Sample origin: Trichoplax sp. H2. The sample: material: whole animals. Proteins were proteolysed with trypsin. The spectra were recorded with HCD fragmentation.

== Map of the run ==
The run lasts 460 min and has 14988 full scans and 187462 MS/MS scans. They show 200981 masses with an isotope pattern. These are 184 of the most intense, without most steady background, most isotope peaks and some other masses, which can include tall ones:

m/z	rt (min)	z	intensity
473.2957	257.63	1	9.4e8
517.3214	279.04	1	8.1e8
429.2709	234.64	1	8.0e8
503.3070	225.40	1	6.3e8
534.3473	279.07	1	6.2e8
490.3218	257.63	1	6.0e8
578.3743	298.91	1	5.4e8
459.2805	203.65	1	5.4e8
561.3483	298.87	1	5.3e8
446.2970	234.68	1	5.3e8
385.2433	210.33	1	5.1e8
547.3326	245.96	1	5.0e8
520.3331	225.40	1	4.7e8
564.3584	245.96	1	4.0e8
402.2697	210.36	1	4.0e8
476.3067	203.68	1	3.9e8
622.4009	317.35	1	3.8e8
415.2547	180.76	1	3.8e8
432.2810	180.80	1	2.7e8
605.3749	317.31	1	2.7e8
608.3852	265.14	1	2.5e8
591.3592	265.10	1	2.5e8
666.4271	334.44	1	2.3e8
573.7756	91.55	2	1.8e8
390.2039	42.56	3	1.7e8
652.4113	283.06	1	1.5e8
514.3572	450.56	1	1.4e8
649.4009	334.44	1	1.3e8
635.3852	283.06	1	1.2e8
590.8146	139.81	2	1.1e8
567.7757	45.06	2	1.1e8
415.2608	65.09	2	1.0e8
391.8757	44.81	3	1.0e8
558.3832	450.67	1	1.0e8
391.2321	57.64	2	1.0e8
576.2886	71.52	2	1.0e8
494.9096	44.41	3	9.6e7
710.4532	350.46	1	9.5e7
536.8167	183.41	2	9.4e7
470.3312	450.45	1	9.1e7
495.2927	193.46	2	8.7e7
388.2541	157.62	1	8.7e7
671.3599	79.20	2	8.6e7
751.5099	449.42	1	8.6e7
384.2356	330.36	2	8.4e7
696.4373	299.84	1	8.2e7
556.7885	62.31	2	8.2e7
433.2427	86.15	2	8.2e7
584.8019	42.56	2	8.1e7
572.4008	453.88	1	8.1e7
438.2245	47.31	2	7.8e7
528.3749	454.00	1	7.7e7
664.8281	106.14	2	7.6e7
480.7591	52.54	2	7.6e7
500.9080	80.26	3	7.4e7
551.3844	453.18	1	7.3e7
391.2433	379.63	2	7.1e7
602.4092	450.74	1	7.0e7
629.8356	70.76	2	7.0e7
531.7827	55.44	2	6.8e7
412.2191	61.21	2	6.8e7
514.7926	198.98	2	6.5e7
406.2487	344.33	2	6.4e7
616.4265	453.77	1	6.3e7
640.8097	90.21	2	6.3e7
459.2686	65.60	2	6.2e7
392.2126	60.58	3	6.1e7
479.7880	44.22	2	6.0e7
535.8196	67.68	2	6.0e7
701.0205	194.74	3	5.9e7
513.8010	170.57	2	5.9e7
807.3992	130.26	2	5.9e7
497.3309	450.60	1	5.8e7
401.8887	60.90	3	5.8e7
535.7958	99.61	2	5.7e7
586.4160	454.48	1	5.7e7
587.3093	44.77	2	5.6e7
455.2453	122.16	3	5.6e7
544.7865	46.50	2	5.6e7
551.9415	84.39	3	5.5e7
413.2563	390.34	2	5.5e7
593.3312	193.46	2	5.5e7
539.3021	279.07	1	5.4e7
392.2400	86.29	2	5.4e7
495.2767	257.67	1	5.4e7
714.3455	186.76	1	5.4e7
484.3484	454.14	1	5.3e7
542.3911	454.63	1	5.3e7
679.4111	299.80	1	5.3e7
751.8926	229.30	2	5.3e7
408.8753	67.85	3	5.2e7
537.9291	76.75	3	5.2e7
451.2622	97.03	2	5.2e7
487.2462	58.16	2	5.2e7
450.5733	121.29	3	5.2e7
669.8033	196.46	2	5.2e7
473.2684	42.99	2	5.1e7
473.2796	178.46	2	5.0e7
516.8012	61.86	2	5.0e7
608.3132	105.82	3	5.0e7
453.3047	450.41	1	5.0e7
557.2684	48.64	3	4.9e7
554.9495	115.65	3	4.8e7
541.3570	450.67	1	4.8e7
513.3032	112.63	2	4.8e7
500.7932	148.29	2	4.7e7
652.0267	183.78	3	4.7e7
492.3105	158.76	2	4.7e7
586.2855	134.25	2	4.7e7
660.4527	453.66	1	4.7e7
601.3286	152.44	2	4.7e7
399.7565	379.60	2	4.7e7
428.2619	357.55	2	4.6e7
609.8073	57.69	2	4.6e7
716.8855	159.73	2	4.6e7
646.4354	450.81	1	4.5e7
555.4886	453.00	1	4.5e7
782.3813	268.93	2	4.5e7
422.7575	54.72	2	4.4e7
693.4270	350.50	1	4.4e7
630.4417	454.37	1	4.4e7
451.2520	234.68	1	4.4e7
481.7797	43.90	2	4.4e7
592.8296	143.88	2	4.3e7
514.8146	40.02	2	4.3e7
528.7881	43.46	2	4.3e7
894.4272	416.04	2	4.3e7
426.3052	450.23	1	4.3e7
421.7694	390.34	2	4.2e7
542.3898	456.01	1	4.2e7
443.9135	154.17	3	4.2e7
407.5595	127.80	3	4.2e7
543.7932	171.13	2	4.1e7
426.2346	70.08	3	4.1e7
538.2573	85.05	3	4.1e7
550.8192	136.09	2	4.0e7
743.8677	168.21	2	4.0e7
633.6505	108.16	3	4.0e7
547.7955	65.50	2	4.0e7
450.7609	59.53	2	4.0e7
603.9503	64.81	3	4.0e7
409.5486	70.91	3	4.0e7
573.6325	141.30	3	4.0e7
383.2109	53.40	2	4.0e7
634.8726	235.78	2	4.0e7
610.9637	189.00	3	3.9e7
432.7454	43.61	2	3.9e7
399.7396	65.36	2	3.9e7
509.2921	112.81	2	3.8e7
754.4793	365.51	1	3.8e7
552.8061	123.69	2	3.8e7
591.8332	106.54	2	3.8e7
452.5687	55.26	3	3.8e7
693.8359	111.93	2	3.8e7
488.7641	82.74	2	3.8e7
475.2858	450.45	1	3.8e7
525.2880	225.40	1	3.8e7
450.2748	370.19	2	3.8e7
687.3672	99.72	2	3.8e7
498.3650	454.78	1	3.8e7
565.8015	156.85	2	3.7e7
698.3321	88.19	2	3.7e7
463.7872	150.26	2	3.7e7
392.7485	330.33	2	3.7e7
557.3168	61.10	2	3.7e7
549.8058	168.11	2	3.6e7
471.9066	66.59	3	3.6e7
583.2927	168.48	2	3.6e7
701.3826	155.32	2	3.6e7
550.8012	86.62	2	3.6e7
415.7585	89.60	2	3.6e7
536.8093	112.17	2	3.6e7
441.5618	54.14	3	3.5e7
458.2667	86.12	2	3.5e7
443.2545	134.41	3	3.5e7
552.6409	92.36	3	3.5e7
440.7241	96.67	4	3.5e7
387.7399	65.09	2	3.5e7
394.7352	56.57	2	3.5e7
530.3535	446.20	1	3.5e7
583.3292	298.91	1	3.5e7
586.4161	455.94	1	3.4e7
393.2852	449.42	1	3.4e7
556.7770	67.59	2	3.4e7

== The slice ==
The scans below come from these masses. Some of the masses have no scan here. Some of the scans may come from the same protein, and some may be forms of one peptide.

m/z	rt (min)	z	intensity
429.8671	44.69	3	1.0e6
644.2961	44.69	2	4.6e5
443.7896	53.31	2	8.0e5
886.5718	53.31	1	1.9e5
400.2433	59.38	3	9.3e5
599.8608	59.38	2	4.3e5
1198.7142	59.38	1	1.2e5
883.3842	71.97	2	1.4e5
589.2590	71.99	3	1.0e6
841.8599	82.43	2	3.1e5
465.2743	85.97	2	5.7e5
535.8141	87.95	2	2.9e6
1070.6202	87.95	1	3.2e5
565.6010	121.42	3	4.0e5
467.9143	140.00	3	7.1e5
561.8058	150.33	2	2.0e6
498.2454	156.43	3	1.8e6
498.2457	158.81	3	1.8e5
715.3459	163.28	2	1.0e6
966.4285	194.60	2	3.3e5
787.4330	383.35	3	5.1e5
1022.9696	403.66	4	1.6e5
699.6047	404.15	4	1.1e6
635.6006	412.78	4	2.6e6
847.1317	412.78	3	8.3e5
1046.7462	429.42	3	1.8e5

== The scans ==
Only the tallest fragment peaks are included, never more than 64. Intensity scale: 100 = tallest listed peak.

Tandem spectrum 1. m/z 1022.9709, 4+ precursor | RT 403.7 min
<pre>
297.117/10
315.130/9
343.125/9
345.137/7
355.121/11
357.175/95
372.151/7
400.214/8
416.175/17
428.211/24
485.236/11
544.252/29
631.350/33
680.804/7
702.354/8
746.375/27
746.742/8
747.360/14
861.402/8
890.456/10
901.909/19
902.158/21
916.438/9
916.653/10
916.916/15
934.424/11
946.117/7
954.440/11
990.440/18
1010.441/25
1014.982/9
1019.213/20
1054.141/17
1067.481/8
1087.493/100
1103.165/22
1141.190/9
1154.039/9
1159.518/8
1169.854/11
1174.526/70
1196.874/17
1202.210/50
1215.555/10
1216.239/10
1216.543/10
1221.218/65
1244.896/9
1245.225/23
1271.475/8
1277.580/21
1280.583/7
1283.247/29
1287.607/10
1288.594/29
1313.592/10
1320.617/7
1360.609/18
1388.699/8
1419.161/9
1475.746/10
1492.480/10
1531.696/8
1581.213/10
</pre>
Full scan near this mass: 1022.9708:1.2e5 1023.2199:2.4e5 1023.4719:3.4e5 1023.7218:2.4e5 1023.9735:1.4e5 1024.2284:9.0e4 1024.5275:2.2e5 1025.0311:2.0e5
Fragment annotation: internal-ENA-H2O = 297.12, internal-ENA = 315.13, b3 = 357.18, internal-ENAG = 372.15, a4 = 400.21, b4 = 428.21, b5 = 485.24, y10 2+ = 544.25, y6 = 631.35, y7 = 746.38, y8 = 861.40, y25 3+ = 946.12, y17 2+ = 954.44, y9 = 990.44, y19-NH3 2+ = 1067.48, y10 = 1087.49, y20 2+ = 1154.04, y30 3+ = 1169.85, y11 = 1174.53, y31 3+ = 1202.21, b21 2+ = 1215.56, y32 3+ = 1221.22, y33 3+ = 1244.90, y33 3+ 13C = 1245.23, y12 = 1287.61, y24-NH3 2+ = 1360.61, y14 = 1531.70
Likeliest peptide: IENAGPSNFC[+57.0215]YVLAMDRNEFTKDEISPEDDANLTGR (confidence 90%)

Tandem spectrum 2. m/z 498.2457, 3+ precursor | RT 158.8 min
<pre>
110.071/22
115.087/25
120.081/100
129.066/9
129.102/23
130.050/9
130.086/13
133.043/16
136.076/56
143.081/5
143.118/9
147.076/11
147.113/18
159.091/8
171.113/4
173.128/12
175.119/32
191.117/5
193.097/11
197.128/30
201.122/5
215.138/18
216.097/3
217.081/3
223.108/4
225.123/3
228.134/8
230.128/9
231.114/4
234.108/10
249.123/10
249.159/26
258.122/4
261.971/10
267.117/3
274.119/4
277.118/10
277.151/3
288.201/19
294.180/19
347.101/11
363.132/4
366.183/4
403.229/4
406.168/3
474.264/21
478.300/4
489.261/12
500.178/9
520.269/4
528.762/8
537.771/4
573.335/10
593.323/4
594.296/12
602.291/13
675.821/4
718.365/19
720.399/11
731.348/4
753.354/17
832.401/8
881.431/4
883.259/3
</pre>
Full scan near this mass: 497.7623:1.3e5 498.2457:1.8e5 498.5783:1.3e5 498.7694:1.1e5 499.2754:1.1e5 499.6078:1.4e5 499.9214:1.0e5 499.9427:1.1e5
Fragment annotation: imm. H = 110.07, a2 = 115.09, imm. F = 120.08, b2 = 143.08, y1 = 175.12, y6 2+ = 366.18, y9-H2O 2+ = 528.76, y9 2+ = 537.77, y5 = 594.30, y10 2+ = 602.29, y11 2+ = 675.82, y6 = 731.35, y7 = 832.40
Likeliest peptide: AAFEELTHNTFGR (confidence 99%)

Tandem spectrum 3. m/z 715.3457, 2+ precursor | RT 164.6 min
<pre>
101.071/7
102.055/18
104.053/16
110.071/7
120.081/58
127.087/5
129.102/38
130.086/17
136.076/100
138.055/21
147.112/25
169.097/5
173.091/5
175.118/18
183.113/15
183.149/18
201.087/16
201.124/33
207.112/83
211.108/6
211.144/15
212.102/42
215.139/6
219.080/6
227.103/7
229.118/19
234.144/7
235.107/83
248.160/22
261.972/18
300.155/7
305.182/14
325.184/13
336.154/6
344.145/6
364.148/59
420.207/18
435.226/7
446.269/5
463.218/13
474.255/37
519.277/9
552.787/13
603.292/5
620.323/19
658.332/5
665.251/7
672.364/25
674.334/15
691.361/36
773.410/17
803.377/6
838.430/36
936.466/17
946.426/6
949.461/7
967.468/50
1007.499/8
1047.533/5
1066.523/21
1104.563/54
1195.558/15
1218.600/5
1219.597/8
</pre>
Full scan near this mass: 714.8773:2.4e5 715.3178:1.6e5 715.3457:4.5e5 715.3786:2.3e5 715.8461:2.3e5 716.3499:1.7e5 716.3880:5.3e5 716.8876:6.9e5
Fragment annotation: imm. E = 102.06, imm. F = 120.08, y1-H2O = 129.10, y1-NH3 = 130.09, imm. Y = 136.08, y1 = 147.11, internal-AT = 173.09, internal-TV-H2O = 183.11, internal-AE = 201.09, internal-TV = 201.12, a2 = 207.11, internal-EV-H2O = 211.11, internal-EV = 229.12, y2 = 234.14, b2 = 235.11, internal-AEV = 300.16, y3 = 305.18, a3 = 336.15, b3 = 364.15, y4 = 420.21, a4 = 435.23, b4 = 463.22, y5 = 519.28, y6-NH3 = 603.29, y6 = 620.32, y7-NH3 = 674.33, y7 = 691.36, y8 = 838.43, y9-H2O = 949.46, y9 = 967.47
Likeliest peptide: YAEVEFATVDASK (confidence 99%)
Apparently also in the isolation window: LPNPAYTPEISAR (2+, m/z 714.88): y1 = 175.12, b2 = 211.14, b3 = 325.18, y4 = 446.27, y6 = 672.36, y7 = 773.41, y10 = 1104.56, y11 = 1218.60

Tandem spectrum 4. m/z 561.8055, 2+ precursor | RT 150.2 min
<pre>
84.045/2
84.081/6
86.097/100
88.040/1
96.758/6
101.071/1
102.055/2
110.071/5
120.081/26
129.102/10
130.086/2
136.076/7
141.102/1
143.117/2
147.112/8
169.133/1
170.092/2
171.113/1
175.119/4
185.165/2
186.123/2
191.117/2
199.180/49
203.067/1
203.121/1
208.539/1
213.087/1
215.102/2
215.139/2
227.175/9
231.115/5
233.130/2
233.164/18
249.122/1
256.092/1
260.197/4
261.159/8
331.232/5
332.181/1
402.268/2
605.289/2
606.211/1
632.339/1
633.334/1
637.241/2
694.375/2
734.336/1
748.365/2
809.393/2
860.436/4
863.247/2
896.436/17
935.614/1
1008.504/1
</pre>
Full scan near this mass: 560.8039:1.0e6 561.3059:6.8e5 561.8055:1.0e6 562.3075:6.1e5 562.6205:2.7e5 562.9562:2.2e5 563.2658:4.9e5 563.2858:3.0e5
Fragment annotation: imm. E-H2O = 84.05, imm. K-NH3 = 84.08, imm. L/I = 86.10, imm. D = 88.04, imm. E = 102.06, y1-H2O = 129.10, y1-NH3 = 130.09, imm. Y = 136.08, y1 = 147.11, a2 = 199.18, internal-SD = 203.07, b2 = 227.18, y2 = 260.20, y3 = 331.23, y4 = 402.27, y6 = 694.38, y7 = 809.39, y8 = 896.44
Likeliest peptide: LISDEYAALK (confidence 99%)

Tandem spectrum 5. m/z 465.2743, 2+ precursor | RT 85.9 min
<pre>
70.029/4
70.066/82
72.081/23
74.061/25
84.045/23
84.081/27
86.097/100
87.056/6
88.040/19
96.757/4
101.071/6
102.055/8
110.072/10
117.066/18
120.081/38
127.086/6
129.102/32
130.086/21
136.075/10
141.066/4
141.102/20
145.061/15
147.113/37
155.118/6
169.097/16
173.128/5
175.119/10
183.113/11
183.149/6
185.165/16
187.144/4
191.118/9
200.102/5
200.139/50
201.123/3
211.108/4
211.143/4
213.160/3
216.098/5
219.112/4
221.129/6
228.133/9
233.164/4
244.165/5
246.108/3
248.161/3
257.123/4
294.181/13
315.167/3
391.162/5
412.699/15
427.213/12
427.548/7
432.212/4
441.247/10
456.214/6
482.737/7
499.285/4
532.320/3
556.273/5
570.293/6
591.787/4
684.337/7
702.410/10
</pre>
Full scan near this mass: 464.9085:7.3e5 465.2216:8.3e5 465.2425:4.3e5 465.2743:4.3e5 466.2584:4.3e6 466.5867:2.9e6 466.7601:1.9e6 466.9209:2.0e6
Fragment annotation: imm. V = 72.08, imm. Q-NH3 = 84.05, imm. K-NH3 = 84.08, imm. L/I = 86.10, a1 = 87.06, imm. Q = 101.07, y1-H2O = 129.10, y1-NH3 = 130.09, y1 = 147.11, a2 = 200.14, b2-NH3 = 211.11, b2 = 228.13, b3 = 315.17, y4-NH3 = 499.29, y6 = 702.41
Likeliest peptide: NLSVQQLK (confidence 85%) or something unlisted (confidence 15%)
Apparently also in the isolation window: SGTNEFFK (2+, m/z 465.22): b2 = 145.06, b3 = 246.11, y2 = 294.18, y3 = 441.25, y4 = 570.29, y5 = 684.34

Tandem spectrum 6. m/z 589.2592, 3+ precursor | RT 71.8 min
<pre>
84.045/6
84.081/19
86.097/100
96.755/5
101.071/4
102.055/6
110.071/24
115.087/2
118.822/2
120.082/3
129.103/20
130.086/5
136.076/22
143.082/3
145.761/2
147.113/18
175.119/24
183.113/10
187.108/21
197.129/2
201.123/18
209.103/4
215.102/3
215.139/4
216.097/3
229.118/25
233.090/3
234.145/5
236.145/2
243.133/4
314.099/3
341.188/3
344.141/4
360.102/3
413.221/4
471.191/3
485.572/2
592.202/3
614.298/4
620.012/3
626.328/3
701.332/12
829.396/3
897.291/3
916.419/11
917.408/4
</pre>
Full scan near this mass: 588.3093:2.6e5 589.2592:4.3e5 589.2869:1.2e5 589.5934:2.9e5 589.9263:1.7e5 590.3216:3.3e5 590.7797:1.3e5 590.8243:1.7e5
Fragment annotation: imm. E-H2O = 84.05, imm. L/I = 86.10, imm. Q = 101.07, imm. E = 102.06, imm. H = 110.07, imm. Y = 136.08, y1 = 175.12, internal-DV-CO = 187.11, a2 = 201.12, internal-DV = 215.10, internal-SQ = 216.10, b2 = 229.12, internal-EDD = 360.10, y3 = 413.22, y5 = 614.30, y6 = 701.33, y7 = 829.40, y8 = 916.42
Likeliest peptide: IDVEDDYSQSSNTHR (confidence 99%)

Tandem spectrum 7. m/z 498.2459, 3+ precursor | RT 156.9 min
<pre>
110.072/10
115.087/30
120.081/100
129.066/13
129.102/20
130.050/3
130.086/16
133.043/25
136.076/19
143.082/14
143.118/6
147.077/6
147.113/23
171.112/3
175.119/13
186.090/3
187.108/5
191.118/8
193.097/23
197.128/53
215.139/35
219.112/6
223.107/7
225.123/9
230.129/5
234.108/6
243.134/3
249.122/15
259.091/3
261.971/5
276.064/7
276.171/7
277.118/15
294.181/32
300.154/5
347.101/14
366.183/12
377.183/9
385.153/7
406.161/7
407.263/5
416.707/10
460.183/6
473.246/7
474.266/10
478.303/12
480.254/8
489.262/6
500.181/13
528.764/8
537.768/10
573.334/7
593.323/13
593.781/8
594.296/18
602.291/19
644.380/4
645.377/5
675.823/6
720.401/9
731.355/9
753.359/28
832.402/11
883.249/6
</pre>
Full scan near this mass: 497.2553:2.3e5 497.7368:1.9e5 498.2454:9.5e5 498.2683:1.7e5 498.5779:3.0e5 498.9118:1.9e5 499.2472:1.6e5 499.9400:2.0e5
Same precursor as scan 2, but 2 min earlier. Recurring here: that scan's y1, y5, y6, y6 2+, y7, y9 2+, y10 2+ and y11 2+.
Fragment annotation: imm. H = 110.07, a2 = 115.09, imm. F = 120.08, b2 = 143.08, y1 = 175.12, y6 2+ = 366.18, internal-FEE = 406.16, y7 2+ = 416.71, y8 2+ = 473.25, y4 = 480.25, y9-H2O 2+ = 528.76, y9 2+ = 537.77, y10-NH3 2+ = 593.78, y5 = 594.30, y10 2+ = 602.29, y11 2+ = 675.82, y6 = 731.36, y7 = 832.40
Likeliest peptide: AAFEELTHNTFGR (confidence 99%)

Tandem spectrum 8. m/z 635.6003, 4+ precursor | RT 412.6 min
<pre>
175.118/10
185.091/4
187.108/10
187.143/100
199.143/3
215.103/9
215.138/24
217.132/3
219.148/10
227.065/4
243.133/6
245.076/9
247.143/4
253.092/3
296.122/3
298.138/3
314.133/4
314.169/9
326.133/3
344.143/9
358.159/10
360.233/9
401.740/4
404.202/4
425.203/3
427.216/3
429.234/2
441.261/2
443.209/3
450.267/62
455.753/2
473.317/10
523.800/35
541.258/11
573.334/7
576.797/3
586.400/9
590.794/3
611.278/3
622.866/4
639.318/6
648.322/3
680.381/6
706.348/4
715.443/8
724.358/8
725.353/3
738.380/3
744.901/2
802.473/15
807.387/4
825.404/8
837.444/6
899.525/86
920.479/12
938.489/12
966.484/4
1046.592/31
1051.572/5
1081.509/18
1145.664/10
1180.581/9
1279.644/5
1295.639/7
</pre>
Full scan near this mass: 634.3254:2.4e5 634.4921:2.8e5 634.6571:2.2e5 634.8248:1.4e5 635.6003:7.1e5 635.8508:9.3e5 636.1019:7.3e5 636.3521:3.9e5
Fragment annotation: y1 = 175.12, internal-PS = 185.09, internal-DV-CO = 187.11, a2 = 187.14, internal-VV = 199.14, internal-DV = 215.10, b2 = 215.14, internal-VF-CO = 219.15, internal-ED-H2O = 227.07, internal-LE = 243.13, internal-ED = 245.08, internal-VF = 247.14, internal-HD = 253.09, internal-PSE-H2O = 296.12, internal-PSE = 314.13, internal-DVV = 314.17, internal-EDV-H2O = 326.13, internal-EDV = 344.14, internal-LED = 358.16, y3 = 360.23, y7 2+ = 401.74, b8-H2O 2+ = 404.20, internal-PSEI = 427.22, internal-DSIL = 429.23, y8-H2O 2+ = 441.26, internal-EDVV = 443.21, y8 2+ = 450.27, y4 = 473.32, y9 2+ = 523.80, y10 2+ = 573.33, y5 = 586.40, y11 2+ = 622.87, b12-H2O 2+ = 639.32, b12 2+ = 648.32, y12 2+ = 680.38, y6 = 715.44, b7 = 738.38, y13 2+ = 744.90, y7 = 802.47, b8-H2O = 807.39, b8 = 825.40, y8 = 899.53, b9-H2O = 920.48, b9 = 938.49, y9 = 1046.59, b10 = 1051.57, y10 = 1145.66, b12 = 1295.64
Likeliest peptide: TLTAVHDSILEDVVFPSEIIGKR (confidence 75%) or something unlisted (confidence 25%)

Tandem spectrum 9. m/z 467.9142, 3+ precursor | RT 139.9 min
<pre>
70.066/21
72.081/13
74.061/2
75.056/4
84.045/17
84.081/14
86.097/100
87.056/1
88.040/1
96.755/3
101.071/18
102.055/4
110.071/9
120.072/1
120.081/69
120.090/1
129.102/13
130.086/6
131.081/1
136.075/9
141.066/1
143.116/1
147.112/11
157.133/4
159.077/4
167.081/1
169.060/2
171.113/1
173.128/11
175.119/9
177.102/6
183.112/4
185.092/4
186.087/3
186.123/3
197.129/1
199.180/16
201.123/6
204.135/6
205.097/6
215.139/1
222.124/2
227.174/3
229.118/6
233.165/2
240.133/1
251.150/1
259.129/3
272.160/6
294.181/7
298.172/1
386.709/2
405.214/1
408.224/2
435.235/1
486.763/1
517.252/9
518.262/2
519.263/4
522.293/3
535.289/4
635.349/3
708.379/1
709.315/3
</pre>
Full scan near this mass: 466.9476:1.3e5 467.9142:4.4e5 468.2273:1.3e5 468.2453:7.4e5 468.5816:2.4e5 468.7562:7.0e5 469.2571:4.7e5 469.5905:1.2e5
Fragment annotation: imm. P = 70.07, imm. V = 72.08, y1 2+ = 74.06, imm. Q-NH3 = 84.05, imm. K-NH3 = 84.08, imm. L/I = 86.10, imm. Q = 101.07, imm. H = 110.07, imm. F = 120.08, y1-H2O = 129.10, y1-NH3 = 130.09, y1 = 147.11, internal-PS-H2O = 167.08, internal-SI-CO = 173.13, a2 = 177.10, internal-SI-H2O = 183.11, internal-PS = 185.09, internal-GQ = 186.09, y2-H2O = 186.12, internal-SI = 201.12, y2 = 204.14, b2 = 205.10, internal-IH = 251.15, y7 2+ = 386.71, y4 = 408.22, internal-PSIH = 435.24, y9 2+ = 486.76, y5-NH3 = 519.26, y10 2+ = 535.29, y6 = 635.35
Likeliest peptide: FGQPSIHVQGFGK (confidence 99%)

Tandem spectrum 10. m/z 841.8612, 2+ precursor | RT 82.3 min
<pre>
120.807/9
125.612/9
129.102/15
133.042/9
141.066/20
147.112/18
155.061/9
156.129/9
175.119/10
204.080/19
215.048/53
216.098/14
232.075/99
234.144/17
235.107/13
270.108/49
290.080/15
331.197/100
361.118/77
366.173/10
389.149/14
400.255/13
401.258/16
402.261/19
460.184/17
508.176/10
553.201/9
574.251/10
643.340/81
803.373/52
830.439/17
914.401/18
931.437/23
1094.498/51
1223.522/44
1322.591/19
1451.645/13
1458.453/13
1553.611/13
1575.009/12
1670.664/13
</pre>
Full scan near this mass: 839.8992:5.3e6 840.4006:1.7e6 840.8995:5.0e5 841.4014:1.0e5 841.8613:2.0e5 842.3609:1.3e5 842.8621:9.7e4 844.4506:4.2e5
Fragment annotation: y1-H2O = 129.10, imm. C(cam) = 133.04, y1 = 147.11, a2 = 204.08, internal-TN = 216.10, b2 = 232.08, y2 = 234.14, internal-C[+57.0215]E = 290.08, y3 = 331.20, b3 = 361.12, internal-C[+57.0215]EV = 389.15, b4 = 460.18, y6 = 643.34, y7 = 803.37, y8-NH3 = 914.40, y8 = 931.44, y9 = 1094.50, y10 = 1223.52, y11 = 1322.59, y12 = 1451.65
Likeliest peptide: AC[+57.0215]EVEYQC[+57.0215]PTNPSK (confidence 99%)

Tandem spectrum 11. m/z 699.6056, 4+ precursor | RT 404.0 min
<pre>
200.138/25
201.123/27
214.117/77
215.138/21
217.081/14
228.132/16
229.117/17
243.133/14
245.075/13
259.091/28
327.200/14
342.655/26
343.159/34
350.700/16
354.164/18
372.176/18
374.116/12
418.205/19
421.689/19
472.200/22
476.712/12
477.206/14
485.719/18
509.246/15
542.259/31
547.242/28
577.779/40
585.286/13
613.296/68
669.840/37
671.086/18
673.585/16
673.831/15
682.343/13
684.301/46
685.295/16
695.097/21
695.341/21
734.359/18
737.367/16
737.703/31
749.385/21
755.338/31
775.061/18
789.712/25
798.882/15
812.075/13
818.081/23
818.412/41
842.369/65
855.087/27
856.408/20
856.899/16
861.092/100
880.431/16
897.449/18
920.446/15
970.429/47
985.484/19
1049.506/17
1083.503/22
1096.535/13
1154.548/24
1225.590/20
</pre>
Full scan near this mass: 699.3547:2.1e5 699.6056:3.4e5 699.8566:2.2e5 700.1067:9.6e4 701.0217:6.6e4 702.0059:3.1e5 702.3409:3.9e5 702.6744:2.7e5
Fragment annotation: nothing assigned
Likeliest peptide: no reliable match

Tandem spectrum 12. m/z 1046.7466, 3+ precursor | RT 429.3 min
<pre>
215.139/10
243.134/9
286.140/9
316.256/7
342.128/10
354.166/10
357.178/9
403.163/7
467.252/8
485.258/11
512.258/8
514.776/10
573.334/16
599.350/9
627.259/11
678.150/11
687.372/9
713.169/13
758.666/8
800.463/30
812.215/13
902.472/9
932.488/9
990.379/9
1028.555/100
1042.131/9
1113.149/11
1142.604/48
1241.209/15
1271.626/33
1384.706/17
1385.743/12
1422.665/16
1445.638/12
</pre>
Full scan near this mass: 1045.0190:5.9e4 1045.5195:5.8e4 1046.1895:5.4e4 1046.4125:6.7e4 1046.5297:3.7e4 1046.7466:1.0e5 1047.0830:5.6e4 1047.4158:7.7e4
Fragment annotation: nothing assigned
Likeliest peptide: unidentified

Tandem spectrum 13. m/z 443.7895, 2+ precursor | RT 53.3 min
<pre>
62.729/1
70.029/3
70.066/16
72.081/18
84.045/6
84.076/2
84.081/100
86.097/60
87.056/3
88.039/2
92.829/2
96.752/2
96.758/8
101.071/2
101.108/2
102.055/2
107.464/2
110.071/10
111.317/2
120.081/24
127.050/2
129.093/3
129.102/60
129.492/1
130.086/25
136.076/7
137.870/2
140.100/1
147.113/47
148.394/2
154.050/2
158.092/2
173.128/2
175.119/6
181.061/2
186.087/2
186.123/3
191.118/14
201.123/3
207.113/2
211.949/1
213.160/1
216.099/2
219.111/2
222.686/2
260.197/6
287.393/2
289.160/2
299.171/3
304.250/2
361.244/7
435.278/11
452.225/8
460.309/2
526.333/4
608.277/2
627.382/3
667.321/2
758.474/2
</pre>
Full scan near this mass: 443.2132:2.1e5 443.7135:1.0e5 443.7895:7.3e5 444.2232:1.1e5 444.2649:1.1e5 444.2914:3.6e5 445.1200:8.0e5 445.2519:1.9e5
Fragment annotation: imm. V = 72.08, imm. Q-NH3 = 84.05, imm. K-NH3 = 84.08, imm. L/I = 86.10, imm. Q = 101.07, a1 = 101.11, y1-H2O = 129.10, y1-NH3 = 130.09, y1 = 147.11, b2 = 186.12, y2 = 260.20, internal-GQL = 299.17, y3 = 361.24, precursor-NH3 2+ = 435.28, y4 = 460.31, b5 = 526.33, b6 = 627.38, y7 = 758.47
Likeliest peptide: KGQLVTIK (confidence 99%)

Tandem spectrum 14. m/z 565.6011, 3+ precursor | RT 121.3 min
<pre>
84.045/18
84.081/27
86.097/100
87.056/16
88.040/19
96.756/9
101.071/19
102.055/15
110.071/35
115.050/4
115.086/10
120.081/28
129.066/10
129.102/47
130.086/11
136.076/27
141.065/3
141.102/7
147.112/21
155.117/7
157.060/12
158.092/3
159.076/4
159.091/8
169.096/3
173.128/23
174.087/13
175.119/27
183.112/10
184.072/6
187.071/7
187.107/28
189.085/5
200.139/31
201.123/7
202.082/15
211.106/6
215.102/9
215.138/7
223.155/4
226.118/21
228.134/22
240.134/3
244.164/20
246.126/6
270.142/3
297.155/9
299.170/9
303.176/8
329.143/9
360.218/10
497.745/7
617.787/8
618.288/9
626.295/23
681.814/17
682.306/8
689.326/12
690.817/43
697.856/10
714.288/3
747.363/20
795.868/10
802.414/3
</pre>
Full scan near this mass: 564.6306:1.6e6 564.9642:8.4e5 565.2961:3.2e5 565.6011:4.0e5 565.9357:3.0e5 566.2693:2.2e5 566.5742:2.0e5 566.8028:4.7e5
Fragment annotation: imm. E-H2O = 84.05, imm. L/I = 86.10, a1 = 87.06, imm. D = 88.04, imm. Q = 101.07, imm. E = 102.06, imm. F = 120.08, y1-NH3 = 158.09, a2 = 174.09, y1 = 175.12, b2-H2O = 184.07, b2 = 202.08, b3-H2O = 297.16, y6 2+ = 360.22, y8 2+ = 497.75, y10-NH3 2+ = 617.79, y10-NH3 2+ 13C = 618.29, y10 2+ = 626.30, y11-H2O 2+ = 681.81, y11-NH3 2+ = 682.31, y11 2+ = 690.82, y12 2+ = 747.36
Likeliest peptide: NSIEQEC[+57.0215]DRFGALR (confidence 90%)

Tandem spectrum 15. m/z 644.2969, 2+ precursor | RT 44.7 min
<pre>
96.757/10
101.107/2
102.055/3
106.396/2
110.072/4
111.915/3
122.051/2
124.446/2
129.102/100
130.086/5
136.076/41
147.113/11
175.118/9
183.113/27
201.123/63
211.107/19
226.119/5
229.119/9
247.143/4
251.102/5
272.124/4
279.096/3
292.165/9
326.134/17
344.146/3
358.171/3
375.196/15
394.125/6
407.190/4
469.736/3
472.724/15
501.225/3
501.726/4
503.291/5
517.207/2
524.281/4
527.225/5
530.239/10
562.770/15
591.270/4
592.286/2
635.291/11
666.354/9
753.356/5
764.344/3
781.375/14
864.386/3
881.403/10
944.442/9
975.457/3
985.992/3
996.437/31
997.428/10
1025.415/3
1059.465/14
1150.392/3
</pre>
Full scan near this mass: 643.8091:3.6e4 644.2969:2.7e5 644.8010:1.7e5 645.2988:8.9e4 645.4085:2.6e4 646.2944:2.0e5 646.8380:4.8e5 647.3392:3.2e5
Fragment annotation: imm. K = 101.11, a1 = 102.06, y1-H2O = 129.10, y1-NH3 = 130.09, imm. Y = 136.08, y1 = 147.11, a2 = 201.12, b2-H2O = 211.11, b2 = 229.12, internal-DY-CO = 251.10, internal-DY = 279.10, internal-YK = 292.17, b3-H2O = 326.13, b3 = 344.15, y3-NH3 = 358.17, y3 = 375.20, internal-DYD = 394.13, internal-DYK = 407.19, y7 2+ = 472.72, y4 = 503.29, y8 2+ = 530.24, precursor-H2O 2+ = 635.29, y5 = 666.35, y6-NH3 = 764.34, y6 = 781.38, y7 = 944.44, y8 = 1059.47
Likeliest peptide: EVDYDYKNNK (confidence 99%)

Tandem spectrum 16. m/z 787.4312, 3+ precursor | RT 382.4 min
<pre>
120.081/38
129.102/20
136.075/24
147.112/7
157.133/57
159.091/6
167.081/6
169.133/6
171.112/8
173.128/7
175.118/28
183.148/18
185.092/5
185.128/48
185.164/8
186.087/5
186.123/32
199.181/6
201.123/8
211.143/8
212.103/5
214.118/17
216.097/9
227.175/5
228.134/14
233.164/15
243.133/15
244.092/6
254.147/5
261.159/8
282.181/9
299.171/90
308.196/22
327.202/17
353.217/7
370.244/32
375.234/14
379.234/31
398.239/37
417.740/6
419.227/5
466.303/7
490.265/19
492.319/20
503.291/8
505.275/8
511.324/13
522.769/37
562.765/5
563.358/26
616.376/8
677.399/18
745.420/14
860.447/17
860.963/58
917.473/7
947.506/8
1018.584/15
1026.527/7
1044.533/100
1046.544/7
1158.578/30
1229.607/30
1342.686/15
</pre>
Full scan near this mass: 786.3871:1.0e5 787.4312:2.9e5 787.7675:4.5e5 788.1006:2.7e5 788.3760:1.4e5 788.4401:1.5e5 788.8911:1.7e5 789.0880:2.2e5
Fragment annotation: a2 = 157.13, internal-PS-H2O = 167.08, internal-SI-CO = 173.13, y1 = 175.12, internal-PI-CO = 183.15, internal-PS = 185.09, b2 = 185.13, internal-AN = 186.09, internal-NV-CO = 186.12, internal-SI = 201.12, internal-PI = 211.14, internal-NP = 212.10, internal-NV = 214.12, internal-QS = 216.10, internal-LN = 228.13, internal-IE = 243.13, internal-PIA = 282.18, b3 = 299.17, internal-PPI = 308.20, internal-LNV = 327.20, a4 = 370.24, y3 = 375.23, internal-PPIA = 379.23, b4 = 398.24, internal-PIAIA = 466.30, internal-PPIAI = 492.32, y4 = 503.29, b5 = 511.32, y9 2+ = 522.77, internal-PPIAIA = 563.36, y5 = 616.38, y6 = 745.42, y7 = 860.45, y16 2+ = 860.96, b10 = 1018.58, y9-H2O = 1026.53, y9 = 1044.53, y10 = 1158.58, y11 = 1229.61, y12 = 1342.69
Likeliest peptide: ALNVIEPPIAIANPSDELQSIR (confidence 99%)

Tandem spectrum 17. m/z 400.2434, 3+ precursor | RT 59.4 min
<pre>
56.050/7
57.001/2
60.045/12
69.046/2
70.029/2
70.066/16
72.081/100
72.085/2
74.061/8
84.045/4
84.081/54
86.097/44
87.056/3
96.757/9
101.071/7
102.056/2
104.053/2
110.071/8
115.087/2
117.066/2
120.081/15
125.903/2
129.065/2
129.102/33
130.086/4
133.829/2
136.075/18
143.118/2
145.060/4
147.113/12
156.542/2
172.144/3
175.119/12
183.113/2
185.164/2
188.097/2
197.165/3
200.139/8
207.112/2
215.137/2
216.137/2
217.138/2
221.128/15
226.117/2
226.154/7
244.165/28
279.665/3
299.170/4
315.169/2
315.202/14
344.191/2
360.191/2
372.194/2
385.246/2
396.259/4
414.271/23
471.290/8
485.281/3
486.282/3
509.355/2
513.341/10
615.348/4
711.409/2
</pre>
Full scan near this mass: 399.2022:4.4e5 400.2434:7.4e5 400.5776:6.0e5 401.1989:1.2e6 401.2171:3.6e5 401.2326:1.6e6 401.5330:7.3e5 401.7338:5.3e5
Fragment annotation: imm. S = 60.05, imm. P = 70.07, imm. V = 72.08, y1 2+ = 74.06, imm. K-NH3 = 84.08, imm. L/I = 86.10, internal-AG-CO = 101.07, internal-GS-CO = 117.07, internal-AG = 129.07, y1-H2O = 129.10, y1-NH3 = 130.09, internal-GS = 145.06, y1 = 147.11, a2 = 172.14, b2-NH3 = 183.11, b2 = 200.14, internal-TL = 215.14, y2-H2O = 226.15, y2 = 244.17, y6 2+ = 279.67, y7-H2O 2+ = 299.17, y3 = 315.20, internal-ATLV = 385.25, b4-H2O = 396.26, b4 = 414.27, y5 = 471.29, b5 = 513.34, y7 = 615.35, b8-NH3 = 711.41
Likeliest peptide: KATLVAGSGVAPK (confidence 99%)

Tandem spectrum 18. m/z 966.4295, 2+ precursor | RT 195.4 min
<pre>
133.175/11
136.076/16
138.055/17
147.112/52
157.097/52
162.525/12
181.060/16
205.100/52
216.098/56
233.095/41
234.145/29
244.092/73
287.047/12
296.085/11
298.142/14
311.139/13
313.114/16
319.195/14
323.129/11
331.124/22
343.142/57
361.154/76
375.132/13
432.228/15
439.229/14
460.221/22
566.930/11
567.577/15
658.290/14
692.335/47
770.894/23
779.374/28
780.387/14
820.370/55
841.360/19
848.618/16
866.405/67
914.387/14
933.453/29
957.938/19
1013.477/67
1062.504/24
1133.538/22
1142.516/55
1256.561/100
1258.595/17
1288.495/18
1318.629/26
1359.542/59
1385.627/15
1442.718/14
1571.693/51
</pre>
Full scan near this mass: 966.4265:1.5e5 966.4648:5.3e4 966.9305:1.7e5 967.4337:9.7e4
Fragment annotation: y1 = 147.11, a2 = 205.10, internal-QD-CO = 216.10, b2 = 233.10, internal-QD = 244.09, internal-QDS-H2O = 313.11, internal-QDS = 331.12, b3-H2O = 343.14, b3 = 361.15, internal-MQD = 375.13, b6-H2O = 658.29, y6 = 692.34, y7 = 779.37, y8 = 866.41, y9 = 1013.48, y10 = 1142.52, y11 = 1256.56, y14 = 1571.69
Likeliest peptide: TMQDSINEFSSSEDTLK (confidence 99%)

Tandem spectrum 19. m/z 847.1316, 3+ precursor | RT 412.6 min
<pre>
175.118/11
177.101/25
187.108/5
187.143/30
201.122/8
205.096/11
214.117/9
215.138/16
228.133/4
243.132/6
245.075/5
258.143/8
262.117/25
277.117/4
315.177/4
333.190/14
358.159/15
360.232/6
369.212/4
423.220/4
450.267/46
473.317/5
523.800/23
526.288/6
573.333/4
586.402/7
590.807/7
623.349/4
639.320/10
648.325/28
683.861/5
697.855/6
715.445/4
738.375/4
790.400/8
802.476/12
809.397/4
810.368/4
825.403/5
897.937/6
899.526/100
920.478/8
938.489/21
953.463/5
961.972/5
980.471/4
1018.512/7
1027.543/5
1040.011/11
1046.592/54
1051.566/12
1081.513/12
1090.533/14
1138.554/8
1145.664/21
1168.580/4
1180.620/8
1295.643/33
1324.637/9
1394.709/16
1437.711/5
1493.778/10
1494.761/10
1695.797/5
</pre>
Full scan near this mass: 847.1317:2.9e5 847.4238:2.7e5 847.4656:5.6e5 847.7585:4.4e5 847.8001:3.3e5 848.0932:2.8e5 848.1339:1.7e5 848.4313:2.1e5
Fragment annotation: y1 = 175.12, a2 = 187.14, internal-SI = 201.12, b2 = 215.14, internal-LE = 243.13, internal-ED = 245.08, internal-LED = 358.16, y3 = 360.23, b4-H2O = 369.21, y8 2+ = 450.27, y4 = 473.32, y9 2+ = 523.80, b10 2+ = 526.29, y10 2+ = 573.33, y5 = 586.40, b11 2+ = 590.81, b6 = 623.35, b12-H2O 2+ = 639.32, b12 2+ = 648.33, b13 2+ = 697.86, y6 = 715.45, b7 = 738.38, y7 = 802.48, b8 = 825.40, y8 = 899.53, b9-H2O = 920.48, b9 = 938.49, y18 2+ = 1027.54, y9 = 1046.59, b10 = 1051.57, y10 = 1145.66, b11 = 1180.62, b12 = 1295.64, b13 = 1394.71, b14 = 1493.78
Likeliest peptide: TLTAVHDSILEDVVFPSEIIGKR (confidence 75%) or something unlisted (confidence 25%)

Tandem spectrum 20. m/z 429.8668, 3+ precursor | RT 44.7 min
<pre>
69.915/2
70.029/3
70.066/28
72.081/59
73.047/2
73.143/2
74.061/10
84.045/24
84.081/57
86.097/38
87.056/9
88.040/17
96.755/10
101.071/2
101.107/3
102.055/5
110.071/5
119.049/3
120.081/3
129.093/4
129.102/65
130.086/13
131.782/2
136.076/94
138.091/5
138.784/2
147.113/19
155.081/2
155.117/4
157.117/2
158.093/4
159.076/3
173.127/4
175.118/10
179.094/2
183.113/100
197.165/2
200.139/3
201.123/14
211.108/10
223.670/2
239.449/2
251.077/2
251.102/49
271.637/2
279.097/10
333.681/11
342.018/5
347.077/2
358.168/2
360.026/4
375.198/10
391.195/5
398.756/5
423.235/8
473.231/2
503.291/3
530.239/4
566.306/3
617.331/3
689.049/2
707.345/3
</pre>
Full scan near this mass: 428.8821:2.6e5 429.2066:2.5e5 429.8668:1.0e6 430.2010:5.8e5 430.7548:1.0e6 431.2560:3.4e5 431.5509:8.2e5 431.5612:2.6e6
Same neutral mass as scan 15, in a different charge state and at about the same time. Shared peaks include scan 15's y1, y3, y4 and y8 2+.
Fragment annotation: imm. V = 72.08, y1 2+ = 74.06, imm. E-H2O = 84.05, imm. K-NH3 = 84.08, imm. N = 87.06, imm. D = 88.04, imm. K = 101.11, a1 = 102.06, y1-H2O = 129.10, y1-NH3 = 130.09, imm. Y = 136.08, y1 = 147.11, a2 = 201.12, b2-H2O = 211.11, y5 2+ = 333.68, y3-NH3 = 358.17, y3 = 375.20, y6 2+ = 391.20, y4 = 503.29, y8 2+ = 530.24
Likeliest peptide: EVDYDYKNNK (confidence 99%)

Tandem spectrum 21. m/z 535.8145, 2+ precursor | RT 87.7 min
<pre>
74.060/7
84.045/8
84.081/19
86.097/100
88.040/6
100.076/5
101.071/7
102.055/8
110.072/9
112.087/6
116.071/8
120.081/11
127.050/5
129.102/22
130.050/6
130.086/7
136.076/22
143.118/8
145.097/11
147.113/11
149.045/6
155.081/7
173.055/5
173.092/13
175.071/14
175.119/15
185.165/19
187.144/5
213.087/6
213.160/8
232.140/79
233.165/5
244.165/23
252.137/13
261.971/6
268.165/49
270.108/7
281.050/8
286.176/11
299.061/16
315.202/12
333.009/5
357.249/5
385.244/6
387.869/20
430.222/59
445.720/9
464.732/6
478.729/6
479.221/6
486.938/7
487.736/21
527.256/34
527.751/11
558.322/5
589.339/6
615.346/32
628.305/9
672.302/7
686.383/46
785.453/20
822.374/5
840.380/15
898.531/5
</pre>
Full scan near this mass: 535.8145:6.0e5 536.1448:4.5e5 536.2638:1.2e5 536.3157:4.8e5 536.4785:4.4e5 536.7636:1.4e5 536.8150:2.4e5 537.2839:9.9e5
Relative to scan 17, this peptide measures about 128.09 Da lighter. The peaks in common include scan 17's y1, y2, y3 and y7. Moved by the same mass: that scan's b4 to 286.18 (b3 here), b5 to 385.24 (b4 here).
Fragment annotation: imm. T = 74.06, imm. K-NH3 = 84.08, imm. L/I = 86.10, y1-H2O = 129.10, y1-NH3 = 130.09, a2 = 145.10, y1 = 147.11, b2-H2O = 155.08, b2 = 173.09, y2 = 244.17, b3-H2O = 268.17, b3 = 286.18, y3 = 315.20, a4 = 357.25, b4 = 385.24, y6 = 558.32, y7 = 615.35, y8 = 686.38, y9 = 785.45, y10 = 898.53
Likeliest peptide: ATLVAGSGVAPK (confidence 99%)

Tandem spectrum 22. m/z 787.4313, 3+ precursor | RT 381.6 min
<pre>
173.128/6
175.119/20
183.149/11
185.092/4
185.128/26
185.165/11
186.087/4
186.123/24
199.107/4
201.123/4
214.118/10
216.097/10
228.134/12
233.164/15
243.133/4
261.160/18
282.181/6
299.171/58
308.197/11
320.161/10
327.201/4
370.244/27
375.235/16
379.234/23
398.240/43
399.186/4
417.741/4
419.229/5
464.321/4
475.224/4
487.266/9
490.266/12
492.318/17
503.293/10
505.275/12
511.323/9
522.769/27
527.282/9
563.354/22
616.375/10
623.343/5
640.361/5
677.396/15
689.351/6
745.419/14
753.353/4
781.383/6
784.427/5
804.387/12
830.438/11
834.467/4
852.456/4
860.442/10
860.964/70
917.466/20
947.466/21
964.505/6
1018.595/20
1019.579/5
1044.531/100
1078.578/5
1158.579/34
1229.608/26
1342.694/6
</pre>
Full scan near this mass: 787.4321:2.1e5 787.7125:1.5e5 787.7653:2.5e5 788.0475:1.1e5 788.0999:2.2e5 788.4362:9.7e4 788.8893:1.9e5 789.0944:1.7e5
Same precursor as scan 16. Shared peaks include that scan's y6, y7, y9, y9 2+, y10, y11, y12 and y16 2+.
Fragment annotation: internal-SI-CO = 173.13, y1 = 175.12, internal-PS = 185.09, b2 = 185.13, internal-AN = 186.09, internal-NV-CO = 186.12, internal-SI = 201.12, internal-NV = 214.12, internal-QS = 216.10, internal-LN = 228.13, internal-IE = 243.13, internal-PIA = 282.18, b3 = 299.17, internal-PPI = 308.20, internal-LNV = 327.20, a4 = 370.24, y3 = 375.24, internal-PPIA = 379.23, b4 = 398.24, internal-PPIAI = 492.32, y4 = 503.29, b5 = 511.32, y9 2+ = 522.77, internal-PPIAIA = 563.35, y5 = 616.38, b6-NH3 = 623.34, b6 = 640.36, y6 = 745.42, b8 = 834.47, y16-NH3 2+ = 852.46, y7 = 860.44, y16 2+ = 860.96, b10 = 1018.60, y9 = 1044.53, y10 = 1158.58, y11 = 1229.61, y12 = 1342.69
Likeliest peptide: ALNVIEPPIAIANPSDELQSIR (confidence 99%)

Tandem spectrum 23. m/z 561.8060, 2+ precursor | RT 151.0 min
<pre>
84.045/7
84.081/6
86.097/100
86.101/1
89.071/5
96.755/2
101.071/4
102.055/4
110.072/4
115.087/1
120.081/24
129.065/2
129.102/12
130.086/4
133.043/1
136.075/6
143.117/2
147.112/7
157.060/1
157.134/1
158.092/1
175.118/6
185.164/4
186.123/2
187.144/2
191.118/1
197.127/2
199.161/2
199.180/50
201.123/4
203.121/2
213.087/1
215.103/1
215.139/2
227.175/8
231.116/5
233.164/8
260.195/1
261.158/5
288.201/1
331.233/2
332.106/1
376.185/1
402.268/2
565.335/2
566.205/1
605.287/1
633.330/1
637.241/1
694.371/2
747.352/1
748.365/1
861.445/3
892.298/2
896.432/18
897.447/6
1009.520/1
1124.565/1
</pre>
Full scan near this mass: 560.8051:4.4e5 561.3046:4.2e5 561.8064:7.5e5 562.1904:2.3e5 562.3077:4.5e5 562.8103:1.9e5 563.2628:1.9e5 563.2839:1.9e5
Same precursor as scan 4. Recurring here: scan 4's b2, y1, y2, y3, y4, y6 and y8.
Fragment annotation: imm. E-H2O = 84.05, imm. K-NH3 = 84.08, imm. L/I = 86.10, imm. E = 102.06, y1-H2O = 129.10, y1-NH3 = 130.09, imm. Y = 136.08, y1 = 147.11, a2 = 199.18, internal-IS = 201.12, b2 = 227.18, y2 = 260.20, y3 = 331.23, internal-SDE = 332.11, y4 = 402.27, y5 = 565.34, y6 = 694.37, y8 = 896.43, y9 = 1009.52
Likeliest peptide: LISDEYAALK (confidence 99%)

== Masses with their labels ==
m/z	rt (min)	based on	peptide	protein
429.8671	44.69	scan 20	EVDYDYKNNK	RNA-binding protein 15B (B3RWL0)
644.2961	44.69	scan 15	EVDYDYKNNK	RNA-binding protein 15B (B3RWL0)
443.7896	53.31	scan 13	KGQLVTIK	peptidylprolyl isomerase (B3RSG2)
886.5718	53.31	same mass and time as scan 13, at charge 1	KGQLVTIK	peptidylprolyl isomerase (B3RSG2)
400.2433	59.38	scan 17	KATLVAGSGVAPK	peptidylprolyl isomerase (B3RSG2)
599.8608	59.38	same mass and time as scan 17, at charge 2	KATLVAGSGVAPK	peptidylprolyl isomerase (B3RSG2)
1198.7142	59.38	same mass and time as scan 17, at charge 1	KATLVAGSGVAPK	peptidylprolyl isomerase (B3RSG2)
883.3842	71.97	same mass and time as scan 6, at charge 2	IDVEDDYSQSSNTHR	RNA-binding protein 15B (B3RWL0)
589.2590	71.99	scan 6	IDVEDDYSQSSNTHR	RNA-binding protein 15B (B3RWL0)
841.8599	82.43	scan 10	AC[+57.0215]EVEYQC[+57.0215]PTNPSK	VWFA domain-containing protein (B3RUM1)
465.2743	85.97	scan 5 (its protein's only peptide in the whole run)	NLSVQQLK	GP-PDE domain-containing protein (B3RNJ0) (rests on one peptide)
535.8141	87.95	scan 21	ATLVAGSGVAPK	peptidylprolyl isomerase (B3RSG2)
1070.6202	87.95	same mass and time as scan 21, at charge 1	ATLVAGSGVAPK	peptidylprolyl isomerase (B3RSG2)
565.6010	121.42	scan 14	NSIEQEC[+57.0215]DRFGALR	RNA-binding protein 15B (B3RWL0)
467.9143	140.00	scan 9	FGQPSIHVQGFGK	RNA-binding protein 15B (B3RWL0)
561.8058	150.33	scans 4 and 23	LISDEYAALK	peptidylprolyl isomerase (B3RSG2)
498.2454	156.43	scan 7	AAFEELTHNTFGR	RNA-binding protein 15B (B3RWL0)
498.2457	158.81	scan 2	AAFEELTHNTFGR	RNA-binding protein 15B (B3RWL0)
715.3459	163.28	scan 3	YAEVEFATVDASK	RNA-binding protein 15B (B3RWL0)
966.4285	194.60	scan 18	TMQDSINEFSSSEDTLK	peptidylprolyl isomerase (B3RSG2)
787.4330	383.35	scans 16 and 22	ALNVIEPPIAIANPSDELQSIR	peptidylprolyl isomerase (B3RSG2)
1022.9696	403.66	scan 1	IENAGPSNFC[+57.0215]YVLAMDRNEFTKDEISPEDDANLTGR	RNA-binding protein 15B (B3RWL0)
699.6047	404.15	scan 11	unknown	-
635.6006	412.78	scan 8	TLTAVHDSILEDVVFPSEIIGKR (uncertain)	-
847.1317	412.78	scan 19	TLTAVHDSILEDVVFPSEIIGKR (uncertain)	-
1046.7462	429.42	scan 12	unknown	-

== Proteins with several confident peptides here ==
- Scans 1, 2, 3, 6, 7, 9, 14, 15 and 20: 7 peptides of RNA-binding protein 15B (TRIADDRAFT_56787, B3RWL0, Trichoplax adhaerens). These scans cover residues 119-131, 204-218, 351-400 and 680-715 of its 785 residues.
- Scans 4, 13, 16, 17, 18, 21, 22 and 23: 6 peptides of peptidylprolyl isomerase (TRIADDRAFT_63767, B3RSG2, Trichoplax adhaerens). These scans cover residues 221-237, 284-304, 426-447 and 517-526 of its 589 residues.